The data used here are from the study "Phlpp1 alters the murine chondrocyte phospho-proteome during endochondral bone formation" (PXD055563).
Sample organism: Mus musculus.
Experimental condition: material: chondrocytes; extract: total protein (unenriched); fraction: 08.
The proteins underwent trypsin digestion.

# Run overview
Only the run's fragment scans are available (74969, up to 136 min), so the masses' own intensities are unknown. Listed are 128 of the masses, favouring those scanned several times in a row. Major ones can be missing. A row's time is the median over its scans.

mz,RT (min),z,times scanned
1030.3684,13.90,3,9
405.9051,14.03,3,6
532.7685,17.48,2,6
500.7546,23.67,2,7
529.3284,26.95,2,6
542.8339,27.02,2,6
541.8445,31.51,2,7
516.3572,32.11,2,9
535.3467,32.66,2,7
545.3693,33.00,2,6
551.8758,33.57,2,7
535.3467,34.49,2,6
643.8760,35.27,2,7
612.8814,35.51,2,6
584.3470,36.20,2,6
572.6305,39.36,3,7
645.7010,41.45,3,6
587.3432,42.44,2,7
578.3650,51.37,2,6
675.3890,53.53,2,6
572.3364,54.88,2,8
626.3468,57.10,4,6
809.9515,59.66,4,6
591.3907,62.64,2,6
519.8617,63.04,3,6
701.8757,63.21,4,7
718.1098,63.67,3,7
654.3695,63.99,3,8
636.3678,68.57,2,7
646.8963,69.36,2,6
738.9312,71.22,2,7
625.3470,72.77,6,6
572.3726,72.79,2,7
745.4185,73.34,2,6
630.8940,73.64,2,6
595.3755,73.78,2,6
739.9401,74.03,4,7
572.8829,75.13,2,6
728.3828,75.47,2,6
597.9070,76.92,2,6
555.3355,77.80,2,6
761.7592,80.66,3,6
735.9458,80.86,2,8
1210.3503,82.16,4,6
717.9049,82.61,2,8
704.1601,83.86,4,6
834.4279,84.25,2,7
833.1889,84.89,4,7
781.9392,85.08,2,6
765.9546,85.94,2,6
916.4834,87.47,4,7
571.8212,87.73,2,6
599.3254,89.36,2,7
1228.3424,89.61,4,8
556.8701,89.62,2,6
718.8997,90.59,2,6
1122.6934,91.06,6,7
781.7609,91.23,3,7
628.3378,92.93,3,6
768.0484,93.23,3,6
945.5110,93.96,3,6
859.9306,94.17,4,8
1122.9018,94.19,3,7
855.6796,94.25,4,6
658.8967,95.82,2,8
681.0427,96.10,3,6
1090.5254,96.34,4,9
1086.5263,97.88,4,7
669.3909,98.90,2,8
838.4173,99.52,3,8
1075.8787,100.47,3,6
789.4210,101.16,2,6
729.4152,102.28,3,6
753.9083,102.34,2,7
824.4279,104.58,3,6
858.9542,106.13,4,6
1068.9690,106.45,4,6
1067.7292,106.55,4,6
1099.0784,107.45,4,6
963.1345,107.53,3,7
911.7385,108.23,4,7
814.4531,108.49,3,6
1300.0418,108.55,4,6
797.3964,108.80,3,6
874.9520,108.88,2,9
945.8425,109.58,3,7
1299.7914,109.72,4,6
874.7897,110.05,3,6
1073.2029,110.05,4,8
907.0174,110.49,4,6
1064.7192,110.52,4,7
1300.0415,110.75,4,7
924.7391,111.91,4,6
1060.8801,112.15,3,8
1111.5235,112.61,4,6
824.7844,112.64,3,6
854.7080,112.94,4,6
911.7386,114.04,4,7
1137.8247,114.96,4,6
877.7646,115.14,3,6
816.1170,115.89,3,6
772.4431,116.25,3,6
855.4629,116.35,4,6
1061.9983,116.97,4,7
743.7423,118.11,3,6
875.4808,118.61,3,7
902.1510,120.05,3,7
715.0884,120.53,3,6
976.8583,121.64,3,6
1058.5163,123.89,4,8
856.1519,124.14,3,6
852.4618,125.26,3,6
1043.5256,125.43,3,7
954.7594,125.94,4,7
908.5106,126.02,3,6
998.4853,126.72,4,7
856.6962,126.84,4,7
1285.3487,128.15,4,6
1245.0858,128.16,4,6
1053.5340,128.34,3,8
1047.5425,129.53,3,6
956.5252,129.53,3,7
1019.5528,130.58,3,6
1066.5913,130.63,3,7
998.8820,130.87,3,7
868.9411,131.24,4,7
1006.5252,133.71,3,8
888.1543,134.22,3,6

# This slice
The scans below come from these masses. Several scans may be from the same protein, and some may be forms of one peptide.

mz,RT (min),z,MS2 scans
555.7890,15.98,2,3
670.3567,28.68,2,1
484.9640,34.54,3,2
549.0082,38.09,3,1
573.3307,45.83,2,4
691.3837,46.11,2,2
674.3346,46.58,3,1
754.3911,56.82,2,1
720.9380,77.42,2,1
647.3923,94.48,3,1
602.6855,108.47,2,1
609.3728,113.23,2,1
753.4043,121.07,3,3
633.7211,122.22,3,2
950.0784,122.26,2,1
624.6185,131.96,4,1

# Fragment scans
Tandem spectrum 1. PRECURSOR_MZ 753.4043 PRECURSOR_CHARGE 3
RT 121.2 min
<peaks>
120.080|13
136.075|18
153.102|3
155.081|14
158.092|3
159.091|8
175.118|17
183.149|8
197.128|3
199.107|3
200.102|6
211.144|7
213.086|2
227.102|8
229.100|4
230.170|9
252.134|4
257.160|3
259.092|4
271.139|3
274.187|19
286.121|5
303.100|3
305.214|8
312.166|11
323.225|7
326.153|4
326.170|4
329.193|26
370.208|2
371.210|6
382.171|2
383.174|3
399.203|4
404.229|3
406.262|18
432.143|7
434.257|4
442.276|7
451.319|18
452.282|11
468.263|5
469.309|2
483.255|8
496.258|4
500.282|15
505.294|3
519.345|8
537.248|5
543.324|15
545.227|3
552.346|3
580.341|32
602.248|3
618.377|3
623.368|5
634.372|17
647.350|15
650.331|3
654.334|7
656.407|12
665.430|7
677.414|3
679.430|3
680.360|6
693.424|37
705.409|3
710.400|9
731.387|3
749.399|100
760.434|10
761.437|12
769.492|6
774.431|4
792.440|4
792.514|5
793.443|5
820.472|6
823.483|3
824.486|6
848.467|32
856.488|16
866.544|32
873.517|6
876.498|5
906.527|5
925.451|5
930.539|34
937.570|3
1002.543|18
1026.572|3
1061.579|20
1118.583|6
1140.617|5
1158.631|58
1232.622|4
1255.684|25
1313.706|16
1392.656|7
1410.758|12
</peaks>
Matches:
1) [TMTpro]-FQIYFDNC[Carbamidomethyl]PLLTIPGR 0.99
Peaks accounted for:
175.118 → y1
329.193 → y3
442.276 → y4
543.324 → y5
656.407 → y6
769.492 → y7
866.544 → y8
1026.572 → y9
1140.617 → y10
452.282 → b1
580.341 → b2
693.424 → b3
856.488 → b4
1118.583 → b6
1232.622 → b7
1392.656 → b8
158.092 → y1-NH3
312.166 → y3-NH3
552.346 → a2
665.430 → a3
120.080 → F immonium
136.075 → Y immonium
305.214 → cleaved tag
Apparently also in the isolation window: [TMTpro]-TLDDVPGPPMGILFPEVR, charge 3, m/z 753.08; its peaks: y2 274.187, y4 500.282, b2 519.345, b3 634.372, y5 647.350, b4 749.399, y6 760.434, b5 848.467, y7 873.517, y8 930.539, b7 1002.543, y9 1061.579, y10 1158.631, y11 1255.684

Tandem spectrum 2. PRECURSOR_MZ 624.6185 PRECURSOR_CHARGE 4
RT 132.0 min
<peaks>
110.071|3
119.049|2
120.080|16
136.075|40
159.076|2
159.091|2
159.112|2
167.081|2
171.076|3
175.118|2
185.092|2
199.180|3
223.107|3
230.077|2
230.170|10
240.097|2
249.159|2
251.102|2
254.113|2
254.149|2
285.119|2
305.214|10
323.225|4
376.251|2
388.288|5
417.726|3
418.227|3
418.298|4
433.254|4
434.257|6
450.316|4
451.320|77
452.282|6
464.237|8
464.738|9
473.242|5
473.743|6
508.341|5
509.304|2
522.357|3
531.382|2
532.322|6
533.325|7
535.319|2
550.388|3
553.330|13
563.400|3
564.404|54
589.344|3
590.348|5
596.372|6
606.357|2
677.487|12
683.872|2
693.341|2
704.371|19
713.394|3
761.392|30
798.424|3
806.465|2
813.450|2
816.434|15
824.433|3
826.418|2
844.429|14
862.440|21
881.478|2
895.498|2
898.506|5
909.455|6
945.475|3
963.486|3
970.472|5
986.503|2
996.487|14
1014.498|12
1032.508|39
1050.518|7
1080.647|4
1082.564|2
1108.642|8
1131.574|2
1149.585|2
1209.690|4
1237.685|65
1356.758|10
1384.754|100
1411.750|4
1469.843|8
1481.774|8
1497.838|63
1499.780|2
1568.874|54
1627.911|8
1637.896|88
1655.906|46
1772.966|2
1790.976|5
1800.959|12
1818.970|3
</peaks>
Matches:
1) [TMTpro]-ERPPNPIEFLASYLLK[TMTpro] 0.99
Peaks accounted for:
451.320 → y1
564.404 → y2
677.487 → y3
434.257 → b1
898.506 → b5
1108.642 → b7
1237.685 → b8
1384.754 → b9
1497.838 → b10
1568.874 → b11
1655.906 → b12
1818.970 → b13
881.478 → b5-NH3
683.872 → b9-H2O²⁺
1637.896 → b12-H2O
1800.959 → b13-H2O
1080.647 → a7
1209.690 → a8
1356.758 → a9
1469.843 → a10
1627.911 → a12
1790.976 → a13
159.076 → int AS
223.107 → int SY-CO
251.102 → int SY
120.080 → F immonium
136.075 → Y immonium
305.214 → cleaved tag

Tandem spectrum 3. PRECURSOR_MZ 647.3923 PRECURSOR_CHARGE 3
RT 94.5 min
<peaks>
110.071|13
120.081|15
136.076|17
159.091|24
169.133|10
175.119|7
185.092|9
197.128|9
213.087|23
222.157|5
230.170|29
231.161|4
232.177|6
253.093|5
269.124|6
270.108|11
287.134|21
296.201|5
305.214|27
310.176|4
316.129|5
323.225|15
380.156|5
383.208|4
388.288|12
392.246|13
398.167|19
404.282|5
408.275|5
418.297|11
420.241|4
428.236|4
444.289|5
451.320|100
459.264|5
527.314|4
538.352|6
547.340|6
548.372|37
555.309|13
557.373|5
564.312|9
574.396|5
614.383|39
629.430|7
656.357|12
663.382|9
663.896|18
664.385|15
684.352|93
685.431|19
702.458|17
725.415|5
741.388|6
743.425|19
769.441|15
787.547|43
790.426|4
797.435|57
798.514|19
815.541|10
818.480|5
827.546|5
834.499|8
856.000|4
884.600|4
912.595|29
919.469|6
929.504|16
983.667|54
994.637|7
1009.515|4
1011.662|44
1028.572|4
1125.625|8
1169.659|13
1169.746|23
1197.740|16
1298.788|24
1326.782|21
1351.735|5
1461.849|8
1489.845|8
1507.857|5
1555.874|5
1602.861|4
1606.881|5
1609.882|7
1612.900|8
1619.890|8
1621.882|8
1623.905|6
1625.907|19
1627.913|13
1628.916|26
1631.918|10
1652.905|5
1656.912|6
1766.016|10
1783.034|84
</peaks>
Matches:
1) [TMTpro]-RLQLPVWEYK[TMTpro] 0.99
Peaks accounted for:
451.320 → y1
614.383 → y2
743.425 → y3
929.504 → y4
1028.572 → y5
1125.625 → y6
231.161 → b1²⁺
574.396 → b2
702.458 → b3
815.541 → b4
408.275 → b4²⁺
912.595 → b5
1011.662 → b6
1197.740 → b7
1326.782 → b8
663.896 → b8²⁺
1489.845 → b9
725.415 → y3-H2O
1461.849 → y9-H2O
557.373 → b2-NH3
685.431 → b3-NH3
798.514 → b4-NH3
994.637 → b6-NH3
787.547 → a4
884.600 → a5
983.667 → a6
1169.746 → a7
1298.788 → a8
383.208 → int PVW
136.076 → Y immonium
159.091 → W immonium
305.214 → cleaved tag

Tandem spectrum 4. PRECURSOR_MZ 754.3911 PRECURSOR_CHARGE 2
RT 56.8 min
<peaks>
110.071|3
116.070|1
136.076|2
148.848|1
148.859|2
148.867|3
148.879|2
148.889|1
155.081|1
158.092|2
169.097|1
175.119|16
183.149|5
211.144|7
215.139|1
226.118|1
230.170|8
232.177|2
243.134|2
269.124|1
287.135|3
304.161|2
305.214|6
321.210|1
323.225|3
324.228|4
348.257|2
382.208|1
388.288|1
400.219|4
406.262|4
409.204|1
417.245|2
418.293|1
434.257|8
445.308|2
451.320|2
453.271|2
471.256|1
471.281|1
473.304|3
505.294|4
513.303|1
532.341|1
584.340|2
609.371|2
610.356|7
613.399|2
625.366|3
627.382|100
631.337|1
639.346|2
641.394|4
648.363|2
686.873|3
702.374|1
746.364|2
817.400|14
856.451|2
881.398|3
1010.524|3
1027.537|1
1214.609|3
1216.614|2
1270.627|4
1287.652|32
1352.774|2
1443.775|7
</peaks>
Matches:
1) [TMTpro]-EAM[Oxidation]NDPLLER 0.99
Peaks accounted for:
175.119 → y1
304.161 → y2
417.245 → y3
627.382 → y5
856.451 → y7
434.257 → b1
505.294 → b2
881.398 → b5
158.092 → y1-NH3
287.135 → y2-NH3
400.219 → y3-NH3
513.303 → y4-NH3
609.371 → y5-H2O
610.356 → y5-NH3
1010.524 → y9-CH4SO
702.374 → b4-CH4SO
817.400 → b5-CH4SO
1027.537 → b7-CH4SO
406.262 → a1
183.149 → int PL-CO
211.144 → int PL
215.139 → int LE-CO
243.134 → int LE
324.228 → int PLL
453.271 → int PLLE
305.214 → cleaved tag

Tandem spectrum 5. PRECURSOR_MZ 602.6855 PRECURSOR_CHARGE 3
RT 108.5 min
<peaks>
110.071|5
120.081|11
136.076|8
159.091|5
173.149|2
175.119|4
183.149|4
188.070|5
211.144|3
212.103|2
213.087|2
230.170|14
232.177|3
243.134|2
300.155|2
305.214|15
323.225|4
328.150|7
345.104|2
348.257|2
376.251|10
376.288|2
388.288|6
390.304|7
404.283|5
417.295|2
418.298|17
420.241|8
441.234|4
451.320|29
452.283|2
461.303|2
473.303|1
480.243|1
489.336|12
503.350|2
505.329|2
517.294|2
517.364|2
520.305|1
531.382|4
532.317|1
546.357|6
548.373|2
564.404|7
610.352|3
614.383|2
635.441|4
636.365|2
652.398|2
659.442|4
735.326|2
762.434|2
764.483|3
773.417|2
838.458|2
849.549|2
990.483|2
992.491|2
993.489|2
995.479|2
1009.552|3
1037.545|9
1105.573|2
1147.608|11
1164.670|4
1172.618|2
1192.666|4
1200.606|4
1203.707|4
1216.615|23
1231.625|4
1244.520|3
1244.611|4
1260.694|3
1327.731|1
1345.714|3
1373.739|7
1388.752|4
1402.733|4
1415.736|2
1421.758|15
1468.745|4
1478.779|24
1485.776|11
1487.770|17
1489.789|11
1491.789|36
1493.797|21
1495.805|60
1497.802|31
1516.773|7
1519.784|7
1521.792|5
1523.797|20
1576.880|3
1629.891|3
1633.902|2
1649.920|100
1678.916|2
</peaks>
Matches:
1) [TMTpro]-LQLPVWEYK[TMTpro] with a sodium ion in place of a proton (+21.982 Da); the site is not settled 0.35
2) something unlisted 0.65
Peaks accounted for:
451.320 → y1
614.383 → y2
1147.608 → y6
1260.694 → y7
1388.752 → y8
418.298 → b1
546.357 → b2
659.442 → b3
1192.666 → b7
390.304 → a1
1164.670 → a7
136.076 → Y immonium
159.091 → W immonium
305.214 → cleaved tag

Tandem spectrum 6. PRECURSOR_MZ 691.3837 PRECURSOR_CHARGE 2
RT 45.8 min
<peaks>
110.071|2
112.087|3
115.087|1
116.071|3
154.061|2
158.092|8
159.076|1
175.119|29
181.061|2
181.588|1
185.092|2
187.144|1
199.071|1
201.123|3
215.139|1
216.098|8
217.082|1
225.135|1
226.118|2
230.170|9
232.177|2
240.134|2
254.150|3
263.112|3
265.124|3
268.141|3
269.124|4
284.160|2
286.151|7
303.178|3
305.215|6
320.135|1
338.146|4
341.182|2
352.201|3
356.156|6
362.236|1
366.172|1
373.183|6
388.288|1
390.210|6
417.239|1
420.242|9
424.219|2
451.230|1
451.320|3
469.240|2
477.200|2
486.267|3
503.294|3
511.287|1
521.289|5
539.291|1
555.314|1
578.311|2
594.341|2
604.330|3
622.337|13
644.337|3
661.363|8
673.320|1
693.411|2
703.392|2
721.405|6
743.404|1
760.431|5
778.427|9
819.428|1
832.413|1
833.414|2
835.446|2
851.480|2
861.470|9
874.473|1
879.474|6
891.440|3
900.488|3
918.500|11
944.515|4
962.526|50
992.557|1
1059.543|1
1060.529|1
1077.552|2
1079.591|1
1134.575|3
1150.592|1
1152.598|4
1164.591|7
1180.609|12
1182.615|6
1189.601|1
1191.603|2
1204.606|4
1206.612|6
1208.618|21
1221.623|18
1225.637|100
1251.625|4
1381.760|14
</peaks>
Matches:
1) [TMTpro]-DTTVGTLSQR 0.99
Peaks accounted for:
175.119 → y1
303.178 → y2
390.210 → y3
503.294 → y4
661.363 → y6
760.431 → y7
962.526 → y9
420.242 → b1
521.289 → b2
622.337 → b3
721.405 → b4
778.427 → b5
879.474 → b6
992.557 → b7
1079.591 → b8
158.092 → y1-NH3
286.151 → y2-NH3
373.183 → y3-NH3
486.267 → y4-NH3
644.337 → y6-NH3
743.404 → y7-NH3
944.515 → y9-H2O
703.392 → b4-H2O
594.341 → a3
693.411 → a4
851.480 → a6
1381.760 → prec
112.087 → R-NH3 immonium
305.215 → cleaved tag

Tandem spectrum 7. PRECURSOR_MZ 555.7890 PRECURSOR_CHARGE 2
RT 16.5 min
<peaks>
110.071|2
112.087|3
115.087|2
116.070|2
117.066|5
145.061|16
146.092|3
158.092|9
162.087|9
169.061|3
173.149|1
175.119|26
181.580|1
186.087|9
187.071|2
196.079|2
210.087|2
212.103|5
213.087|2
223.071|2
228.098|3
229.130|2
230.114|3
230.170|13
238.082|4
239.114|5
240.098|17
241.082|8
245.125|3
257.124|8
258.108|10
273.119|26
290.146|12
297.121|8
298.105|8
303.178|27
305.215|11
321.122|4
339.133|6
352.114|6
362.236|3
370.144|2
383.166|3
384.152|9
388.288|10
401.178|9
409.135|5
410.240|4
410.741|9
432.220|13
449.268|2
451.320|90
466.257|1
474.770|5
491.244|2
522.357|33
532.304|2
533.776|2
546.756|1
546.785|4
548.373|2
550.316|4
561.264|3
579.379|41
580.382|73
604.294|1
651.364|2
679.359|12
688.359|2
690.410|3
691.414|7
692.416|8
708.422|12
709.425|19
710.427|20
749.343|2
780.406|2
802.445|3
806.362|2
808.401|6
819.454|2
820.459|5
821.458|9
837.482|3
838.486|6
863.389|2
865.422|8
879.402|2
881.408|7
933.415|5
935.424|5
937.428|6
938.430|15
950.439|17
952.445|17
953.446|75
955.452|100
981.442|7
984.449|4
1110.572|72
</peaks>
Matches:
1) [TMTpro]-GSTEEGAR 0.90
Peaks accounted for:
175.119 → y1
303.178 → y3
432.220 → y4
561.264 → y5
749.343 → y7
362.236 → b1
449.268 → b2
550.316 → b3
679.359 → b4
808.401 → b5
865.422 → b6
158.092 → y1-NH3
229.130 → y2-NH3
532.304 → b3-H2O
651.364 → a4
780.406 → a5
546.785 → prec-H2O²⁺
1110.572 → prec
112.087 → R-NH3 immonium
305.215 → cleaved tag

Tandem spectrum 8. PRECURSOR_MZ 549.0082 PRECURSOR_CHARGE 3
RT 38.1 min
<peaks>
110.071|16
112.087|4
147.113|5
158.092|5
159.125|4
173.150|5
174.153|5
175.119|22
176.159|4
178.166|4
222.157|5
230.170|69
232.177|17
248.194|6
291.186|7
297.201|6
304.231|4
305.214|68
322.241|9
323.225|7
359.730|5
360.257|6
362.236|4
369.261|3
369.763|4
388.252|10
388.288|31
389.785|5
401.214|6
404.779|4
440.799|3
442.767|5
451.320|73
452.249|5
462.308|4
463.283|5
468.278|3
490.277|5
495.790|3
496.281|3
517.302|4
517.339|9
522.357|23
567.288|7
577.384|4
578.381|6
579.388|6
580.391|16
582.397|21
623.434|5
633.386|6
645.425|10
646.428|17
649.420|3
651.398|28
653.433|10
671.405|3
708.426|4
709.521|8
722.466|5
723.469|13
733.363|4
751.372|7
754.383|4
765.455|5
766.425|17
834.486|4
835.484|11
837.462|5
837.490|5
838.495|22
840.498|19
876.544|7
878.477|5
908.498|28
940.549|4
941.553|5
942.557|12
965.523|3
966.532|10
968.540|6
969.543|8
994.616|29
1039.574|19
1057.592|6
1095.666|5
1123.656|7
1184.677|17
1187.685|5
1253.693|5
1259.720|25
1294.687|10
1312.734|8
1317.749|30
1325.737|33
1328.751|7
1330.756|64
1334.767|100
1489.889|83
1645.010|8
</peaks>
Matches:
1) [TMTpro]-K[TMTpro]AADEAK[TMTpro] 0.99
Peaks accounted for:
451.320 → y1
522.357 → y2
651.398 → y3
766.425 → y4
837.462 → y5
908.498 → y6
369.261 → b1²⁺
404.779 → b2²⁺
994.616 → b4
1123.656 → b5
633.386 → y3-H2O
709.521 → a1
1095.666 → a5
1645.010 → prec
305.214 → cleaved tag

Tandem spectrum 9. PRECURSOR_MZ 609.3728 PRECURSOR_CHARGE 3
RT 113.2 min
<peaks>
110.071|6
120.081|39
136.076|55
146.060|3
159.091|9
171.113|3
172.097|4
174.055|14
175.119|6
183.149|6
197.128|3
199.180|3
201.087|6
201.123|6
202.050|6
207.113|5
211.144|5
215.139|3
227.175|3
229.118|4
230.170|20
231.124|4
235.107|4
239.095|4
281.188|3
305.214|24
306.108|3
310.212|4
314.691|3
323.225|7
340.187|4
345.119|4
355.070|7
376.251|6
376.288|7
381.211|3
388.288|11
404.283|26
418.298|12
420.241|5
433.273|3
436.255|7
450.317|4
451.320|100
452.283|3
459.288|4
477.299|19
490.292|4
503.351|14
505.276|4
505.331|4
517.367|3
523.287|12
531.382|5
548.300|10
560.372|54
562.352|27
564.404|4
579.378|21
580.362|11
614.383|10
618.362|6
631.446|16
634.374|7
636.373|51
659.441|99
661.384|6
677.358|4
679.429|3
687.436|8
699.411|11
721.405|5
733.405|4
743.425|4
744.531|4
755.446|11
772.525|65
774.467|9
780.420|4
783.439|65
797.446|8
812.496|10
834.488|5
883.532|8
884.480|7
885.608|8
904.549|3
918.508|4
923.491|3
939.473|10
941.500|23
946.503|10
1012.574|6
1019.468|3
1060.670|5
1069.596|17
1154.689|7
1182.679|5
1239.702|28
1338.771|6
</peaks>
Matches:
1) [TMTpro]-VVGVLLGSW[Dioxidation]QK[TMTpro] 0.90
Peaks accounted for:
451.320 → y1
579.378 → y2
797.446 → y3
884.480 → y4
941.500 → y5
404.283 → b1
503.351 → b2
560.372 → b3
659.441 → b4
772.525 → b5
885.608 → b6
562.352 → y2-NH3
780.420 → y3-NH3
923.491 → y5-H2O
376.288 → a1
631.446 → a4
744.531 → a5
159.091 → W immonium
305.214 → cleaved tag

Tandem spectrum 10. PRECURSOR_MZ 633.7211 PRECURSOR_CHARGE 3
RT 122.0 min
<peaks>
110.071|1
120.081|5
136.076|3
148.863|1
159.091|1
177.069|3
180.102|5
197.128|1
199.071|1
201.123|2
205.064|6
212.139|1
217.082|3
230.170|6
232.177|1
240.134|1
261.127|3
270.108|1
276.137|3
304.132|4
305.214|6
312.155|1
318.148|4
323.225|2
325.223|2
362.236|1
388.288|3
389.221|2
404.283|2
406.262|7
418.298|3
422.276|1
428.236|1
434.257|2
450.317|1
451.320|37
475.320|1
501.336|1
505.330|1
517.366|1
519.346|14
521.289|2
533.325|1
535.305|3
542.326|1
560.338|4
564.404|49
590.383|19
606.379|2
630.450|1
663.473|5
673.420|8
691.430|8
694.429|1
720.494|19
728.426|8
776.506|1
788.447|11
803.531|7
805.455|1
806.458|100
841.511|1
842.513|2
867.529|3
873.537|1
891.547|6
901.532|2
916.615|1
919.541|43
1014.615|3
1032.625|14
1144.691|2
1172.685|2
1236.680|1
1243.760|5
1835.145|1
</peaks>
Matches:
1) [TMTpro]-TLATDILM[Oxidation]GVLK[TMTpro] 0.99
Peaks accounted for:
451.320 → y1
564.404 → y2
663.473 → y3
720.494 → y4
867.529 → y5
406.262 → b1
519.346 → b2
590.383 → b3
691.430 → b4
806.458 → b5
919.541 → b6
1032.625 → b7
1236.680 → b9
803.531 → y5-CH4SO
916.615 → y6-CH4SO
501.336 → b2-H2O
673.420 → b4-H2O
788.447 → b5-H2O
901.532 → b6-H2O
1014.615 → b7-H2O
1172.685 → b9-CH4SO
891.547 → a6
177.069 → int M[Oxidation]G-CO
199.071 → int TD-H2O
205.064 → int M[Oxidation]G
217.082 → int TD
261.127 → int LM[Oxidation]
304.132 → int M[Oxidation]GV
318.148 → int LM[Oxidation]G
305.214 → cleaved tag

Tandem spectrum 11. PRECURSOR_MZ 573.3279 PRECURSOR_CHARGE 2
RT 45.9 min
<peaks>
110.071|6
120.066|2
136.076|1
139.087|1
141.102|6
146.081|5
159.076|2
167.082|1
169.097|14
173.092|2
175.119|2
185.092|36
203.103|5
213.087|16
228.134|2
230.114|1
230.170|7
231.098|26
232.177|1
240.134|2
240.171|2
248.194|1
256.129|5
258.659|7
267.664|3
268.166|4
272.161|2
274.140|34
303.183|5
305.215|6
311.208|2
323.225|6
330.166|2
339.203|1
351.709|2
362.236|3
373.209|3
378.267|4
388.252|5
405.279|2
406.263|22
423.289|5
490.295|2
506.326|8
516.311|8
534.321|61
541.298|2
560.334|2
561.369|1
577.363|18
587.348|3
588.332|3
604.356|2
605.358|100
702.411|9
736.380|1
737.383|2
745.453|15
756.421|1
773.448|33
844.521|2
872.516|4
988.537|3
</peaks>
Matches:
1) [TMTpro]-TQAPAVAT[Dehydrated]T 0.75
2) [TMTpro]-TQAPAVATT[Dehydrated] 0.10
Peaks accounted for (top candidate):
120.066 → y1
203.103 → y2
274.140 → y3
373.209 → y4
541.298 → y6
406.263 → b1
534.321 → b2
605.358 → b3
702.411 → b4
773.448 → b5
872.516 → b6
185.092 → y2-H2O
256.129 → y3-H2O
516.311 → b2-H2O
587.348 → b3-H2O
588.332 → b3-NH3
756.421 → b5-NH3
378.267 → a1
506.326 → a2
577.363 → a3
745.453 → a5
844.521 → a6
141.102 → int AP-CO
169.097 → int AP
240.134 → int APA
268.166 → int PAV
339.203 → int APAV
305.215 → cleaved tag

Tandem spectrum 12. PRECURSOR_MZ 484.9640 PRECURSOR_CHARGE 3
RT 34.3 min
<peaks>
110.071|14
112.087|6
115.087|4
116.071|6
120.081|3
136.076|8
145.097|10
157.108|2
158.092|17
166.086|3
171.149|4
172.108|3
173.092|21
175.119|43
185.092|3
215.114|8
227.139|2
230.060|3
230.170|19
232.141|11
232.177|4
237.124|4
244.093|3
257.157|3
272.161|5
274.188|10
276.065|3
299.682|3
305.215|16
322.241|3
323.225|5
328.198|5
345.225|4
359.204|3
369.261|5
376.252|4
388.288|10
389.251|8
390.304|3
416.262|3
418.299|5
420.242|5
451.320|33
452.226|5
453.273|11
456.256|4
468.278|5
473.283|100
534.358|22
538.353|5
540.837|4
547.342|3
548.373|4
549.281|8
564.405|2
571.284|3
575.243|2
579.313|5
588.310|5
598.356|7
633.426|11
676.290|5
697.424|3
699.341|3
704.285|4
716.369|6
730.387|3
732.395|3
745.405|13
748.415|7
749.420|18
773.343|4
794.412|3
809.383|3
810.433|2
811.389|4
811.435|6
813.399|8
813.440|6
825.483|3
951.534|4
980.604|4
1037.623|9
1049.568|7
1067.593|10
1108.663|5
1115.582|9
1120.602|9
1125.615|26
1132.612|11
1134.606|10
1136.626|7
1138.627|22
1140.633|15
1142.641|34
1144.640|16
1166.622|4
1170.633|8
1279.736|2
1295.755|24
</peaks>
Matches:
1) [TMTpro]-K[TMTpro]QN[Deamidated]GAIGR 0.99
Peaks accounted for:
175.119 → y1
232.141 → y2
345.225 → y3
416.262 → y4
473.283 → y5
588.310 → y6
716.369 → y7
369.261 → b1²⁺
980.604 → b3
1037.623 → b4
1108.663 → b5
157.108 → y1-H2O
158.092 → y1-NH3
215.114 → y2-NH3
328.198 → y3-NH3
456.256 → y5-NH3
571.284 → y6-NH3
699.341 → y7-NH3
244.093 → int N[Deamidated]GA
112.087 → R-NH3 immonium
305.215 → cleaved tag

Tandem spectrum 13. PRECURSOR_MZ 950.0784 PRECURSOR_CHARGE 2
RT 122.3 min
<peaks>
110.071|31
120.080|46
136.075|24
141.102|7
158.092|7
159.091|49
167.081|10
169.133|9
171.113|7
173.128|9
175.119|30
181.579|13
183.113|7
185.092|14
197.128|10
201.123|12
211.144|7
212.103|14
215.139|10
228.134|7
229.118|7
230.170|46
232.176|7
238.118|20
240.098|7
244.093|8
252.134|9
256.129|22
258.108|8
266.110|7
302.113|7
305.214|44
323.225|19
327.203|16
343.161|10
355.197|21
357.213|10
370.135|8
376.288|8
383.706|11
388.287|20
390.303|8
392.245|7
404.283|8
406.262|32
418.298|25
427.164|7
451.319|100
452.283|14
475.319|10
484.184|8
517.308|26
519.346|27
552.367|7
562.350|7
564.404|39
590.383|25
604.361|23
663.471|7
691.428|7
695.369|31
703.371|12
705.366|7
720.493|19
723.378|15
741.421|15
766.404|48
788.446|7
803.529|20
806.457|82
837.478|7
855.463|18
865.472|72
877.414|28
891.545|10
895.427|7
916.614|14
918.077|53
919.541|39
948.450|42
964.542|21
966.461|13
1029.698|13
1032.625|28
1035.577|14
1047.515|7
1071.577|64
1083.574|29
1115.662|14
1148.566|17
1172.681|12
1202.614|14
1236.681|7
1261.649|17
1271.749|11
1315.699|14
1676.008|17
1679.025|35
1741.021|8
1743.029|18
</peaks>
Same neutral mass as scan 10, at another charge and at about the same time. Recurring here: scan 10's b5, b6, b7, b9, y1, y2, y3 and y4.
Matches:
1) [TMTpro]-TLATDILM[Oxidation]GVLK[TMTpro] 0.99
Peaks accounted for:
451.319 → y1
564.404 → y2
663.471 → y3
720.493 → y4
406.262 → b1
519.346 → b2
590.383 → b3
691.428 → b4
806.457 → b5
919.541 → b6
1032.625 → b7
1236.681 → b9
803.529 → y5-CH4SO
916.614 → y6-CH4SO
1029.698 → y7-CH4SO
788.446 → b5-H2O
1115.662 → b8-CH4SO
1172.681 → b9-CH4SO
1271.749 → b10-CH4SO
891.545 → a6
918.077 → prec-CH4SO²⁺
305.214 → cleaved tag

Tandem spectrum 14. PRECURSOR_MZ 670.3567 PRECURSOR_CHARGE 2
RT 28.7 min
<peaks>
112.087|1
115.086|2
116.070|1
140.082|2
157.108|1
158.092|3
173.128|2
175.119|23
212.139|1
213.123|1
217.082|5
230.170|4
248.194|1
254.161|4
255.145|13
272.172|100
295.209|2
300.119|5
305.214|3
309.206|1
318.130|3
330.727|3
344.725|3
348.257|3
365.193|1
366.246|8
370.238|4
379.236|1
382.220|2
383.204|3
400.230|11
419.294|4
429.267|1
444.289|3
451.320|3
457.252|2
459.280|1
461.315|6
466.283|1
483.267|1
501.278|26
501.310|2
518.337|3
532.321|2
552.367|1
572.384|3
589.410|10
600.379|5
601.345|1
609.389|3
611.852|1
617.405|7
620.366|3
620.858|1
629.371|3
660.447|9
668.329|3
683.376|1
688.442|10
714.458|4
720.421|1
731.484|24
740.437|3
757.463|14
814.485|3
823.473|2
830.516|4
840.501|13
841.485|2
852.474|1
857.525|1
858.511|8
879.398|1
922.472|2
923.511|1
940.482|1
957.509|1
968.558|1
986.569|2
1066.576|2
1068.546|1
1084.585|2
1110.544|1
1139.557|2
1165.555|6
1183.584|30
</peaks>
Matches:
1) [TMTpro]-RGVAC[Trioxidation]TQPR 0.90
Peaks accounted for:
175.119 → y1
272.172 → y2
400.230 → y3
501.278 → y4
879.398 → y8
461.315 → b1
518.337 → b2
617.405 → b3
688.442 → b4
344.725 → b4²⁺
940.482 → b6
1068.546 → b7
157.108 → y1-H2O
158.092 → y1-NH3
254.161 → y2-H2O
255.145 → y2-NH3
382.220 → y3-H2O
383.204 → y3-NH3
483.267 → y4-H2O
318.130 → y5-NH3²⁺
501.310 → b2-NH3
600.379 → b3-NH3
922.472 → b6-H2O
589.410 → a3
660.447 → a4
112.087 → R-NH3 immonium
305.214 → cleaved tag

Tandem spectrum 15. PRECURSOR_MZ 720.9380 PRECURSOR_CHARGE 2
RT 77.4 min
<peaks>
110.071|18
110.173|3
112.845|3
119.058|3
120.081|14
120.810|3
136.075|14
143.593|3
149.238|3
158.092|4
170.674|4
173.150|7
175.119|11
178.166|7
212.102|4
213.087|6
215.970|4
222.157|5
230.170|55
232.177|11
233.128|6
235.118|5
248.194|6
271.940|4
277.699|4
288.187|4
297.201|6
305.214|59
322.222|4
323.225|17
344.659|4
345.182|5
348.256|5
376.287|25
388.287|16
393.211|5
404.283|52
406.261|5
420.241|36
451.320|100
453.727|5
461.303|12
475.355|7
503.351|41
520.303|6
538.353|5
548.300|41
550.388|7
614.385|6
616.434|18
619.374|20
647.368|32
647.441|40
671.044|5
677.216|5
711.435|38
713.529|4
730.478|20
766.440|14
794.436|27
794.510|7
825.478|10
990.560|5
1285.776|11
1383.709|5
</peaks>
Matches:
1) [TMTpro]-DQVFPVK[TMTpro] 0.99
Peaks accounted for:
451.320 → y1
550.388 → y2
647.441 → y3
794.510 → y4
420.241 → b1
548.300 → b2
647.368 → b3
794.436 → b4
990.560 → b6
520.303 → a2
619.374 → a3
766.440 → a4
120.081 → F immonium
305.214 → cleaved tag

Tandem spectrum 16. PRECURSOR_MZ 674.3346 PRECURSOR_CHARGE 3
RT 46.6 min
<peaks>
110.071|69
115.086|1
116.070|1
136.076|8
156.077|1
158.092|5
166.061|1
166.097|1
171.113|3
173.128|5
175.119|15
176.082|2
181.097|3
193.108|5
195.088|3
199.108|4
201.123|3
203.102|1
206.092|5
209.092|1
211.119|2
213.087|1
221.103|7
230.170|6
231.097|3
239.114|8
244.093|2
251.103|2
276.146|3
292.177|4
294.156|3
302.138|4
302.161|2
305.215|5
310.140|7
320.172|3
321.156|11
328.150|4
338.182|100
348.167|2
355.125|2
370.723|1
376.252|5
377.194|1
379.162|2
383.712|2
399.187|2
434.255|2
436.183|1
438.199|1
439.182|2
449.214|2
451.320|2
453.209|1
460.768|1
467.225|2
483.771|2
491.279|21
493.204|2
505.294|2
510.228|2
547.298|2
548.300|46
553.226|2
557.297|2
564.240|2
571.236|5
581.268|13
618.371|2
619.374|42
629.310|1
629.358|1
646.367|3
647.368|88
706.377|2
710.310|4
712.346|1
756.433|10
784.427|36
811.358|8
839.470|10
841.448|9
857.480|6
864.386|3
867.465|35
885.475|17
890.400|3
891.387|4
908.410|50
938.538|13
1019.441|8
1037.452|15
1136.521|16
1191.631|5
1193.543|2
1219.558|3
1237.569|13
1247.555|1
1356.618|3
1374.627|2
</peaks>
Matches:
1) [TMTpro]-ADGVHTVEPTEAGDYR 0.99
Peaks accounted for:
175.119 → y1
338.182 → y2
453.209 → y3
510.228 → y4
581.268 → y5
710.310 → y6
811.358 → y7
908.410 → y8
1037.452 → y9
1136.521 → y10
1237.569 → y11
1374.627 → y12
376.252 → b1
491.279 → b2
548.300 → b3
647.368 → b4
784.427 → b5
885.475 → b6
557.297 → b8²⁺
158.092 → y1-NH3
320.172 → y2-H2O
321.156 → y2-NH3
436.183 → y3-NH3
493.204 → y4-NH3
564.240 → y5-NH3
890.400 → y8-H2O
891.387 → y8-NH3
1019.441 → y9-H2O
1219.558 → y11-H2O
1356.618 → y12-H2O
629.358 → b4-H2O
383.712 → b5-H2O²⁺
867.465 → b6-H2O
483.771 → b7-H2O²⁺
619.374 → a4
756.433 → a5
857.480 → a6
171.113 → int PT-CO
173.128 → int TV-CO
181.097 → int PT-H2O
199.108 → int PT
201.123 → int TV
203.102 → int TE-CO
211.119 → int HT-CO
213.087 → int TE-H2O
221.103 → int HT-H2O
231.097 → int TE
239.114 → int HT
244.093 → int AGD
294.156 → int GVH
310.140 → int EPT-H2O
328.150 → int EPT
399.187 → int PTEA
467.225 → int HTVE
571.236 → int PTEAGD
110.071 → H immonium
136.076 → Y immonium
305.215 → cleaved tag

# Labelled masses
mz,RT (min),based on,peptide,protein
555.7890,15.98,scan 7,[TMTpro]-GSTEEGAR,Antxr2 (or a close relative)
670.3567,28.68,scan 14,[TMTpro]-RGVAC[Trioxidation]TQPR,Dhx15
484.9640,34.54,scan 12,[TMTpro]-K[TMTpro]QN[Deamidated]GAIGR,Dhx15
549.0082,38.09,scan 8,[TMTpro]-K[TMTpro]AADEAK[TMTpro],Dhx15
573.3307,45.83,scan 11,[TMTpro]-TQAPAVAT[Dehydrated]T (site uncertain),Rps2
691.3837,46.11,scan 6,[TMTpro]-DTTVGTLSQR,Psmd7
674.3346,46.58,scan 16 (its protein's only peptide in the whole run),[TMTpro]-ADGVHTVEPTEAGDYR,Tmed1 (rests on one peptide)
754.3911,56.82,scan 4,[TMTpro]-EAM[Oxidation]NDPLLER,Dhx15
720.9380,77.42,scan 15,[TMTpro]-DQVFPVK[TMTpro],Antxr2
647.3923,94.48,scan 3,[TMTpro]-RLQLPVWEYK[TMTpro],Dhx15
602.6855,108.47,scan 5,[TMTpro]-LQLPVWEYK[TMTpro] with a sodium ion in place of a proton (+21.982 Da); the site is not settled (only a guess),"Dhx15, if the peptide is right"
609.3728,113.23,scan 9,[TMTpro]-VVGVLLGSW[Dioxidation]QK[TMTpro],Psmd7
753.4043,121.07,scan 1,[TMTpro]-FQIYFDNC[Carbamidomethyl]PLLTIPGR,Dhx15
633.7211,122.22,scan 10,[TMTpro]-TLATDILM[Oxidation]GVLK[TMTpro],Dhx15
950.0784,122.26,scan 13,[TMTpro]-TLATDILM[Oxidation]GVLK[TMTpro],Dhx15
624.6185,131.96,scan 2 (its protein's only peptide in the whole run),[TMTpro]-ERPPNPIEFLASYLLK[TMTpro],Dpy30 (rests on one peptide)

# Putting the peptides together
- Scans 1, 3, 4, 8, 10, 12, 13 and 14: 7 peptides of ATP-dependent RNA helicase DHX15 (Dhx15, O35286). These scans cover residues 134-143, 186-194, 244-253, 266-277, 300-315, 408-415 and 608-614 of its 795 residues. Scan 5 may belong here too.
- Scans 6 and 9: 2 peptides of 26S proteasome non-ATPase regulatory subunit 7 (Psmd7, P26516). These scans cover residues 35-45 and 181-190 of its 321 residues.
- Scans 7 and 15: 2 peptides of Anthrax toxin receptor 2 (Antxr2, Q6DFX2). These scans cover residues 194-200 and 400-407 of its 487 residues. 1 of the peptides could also come from a close relative.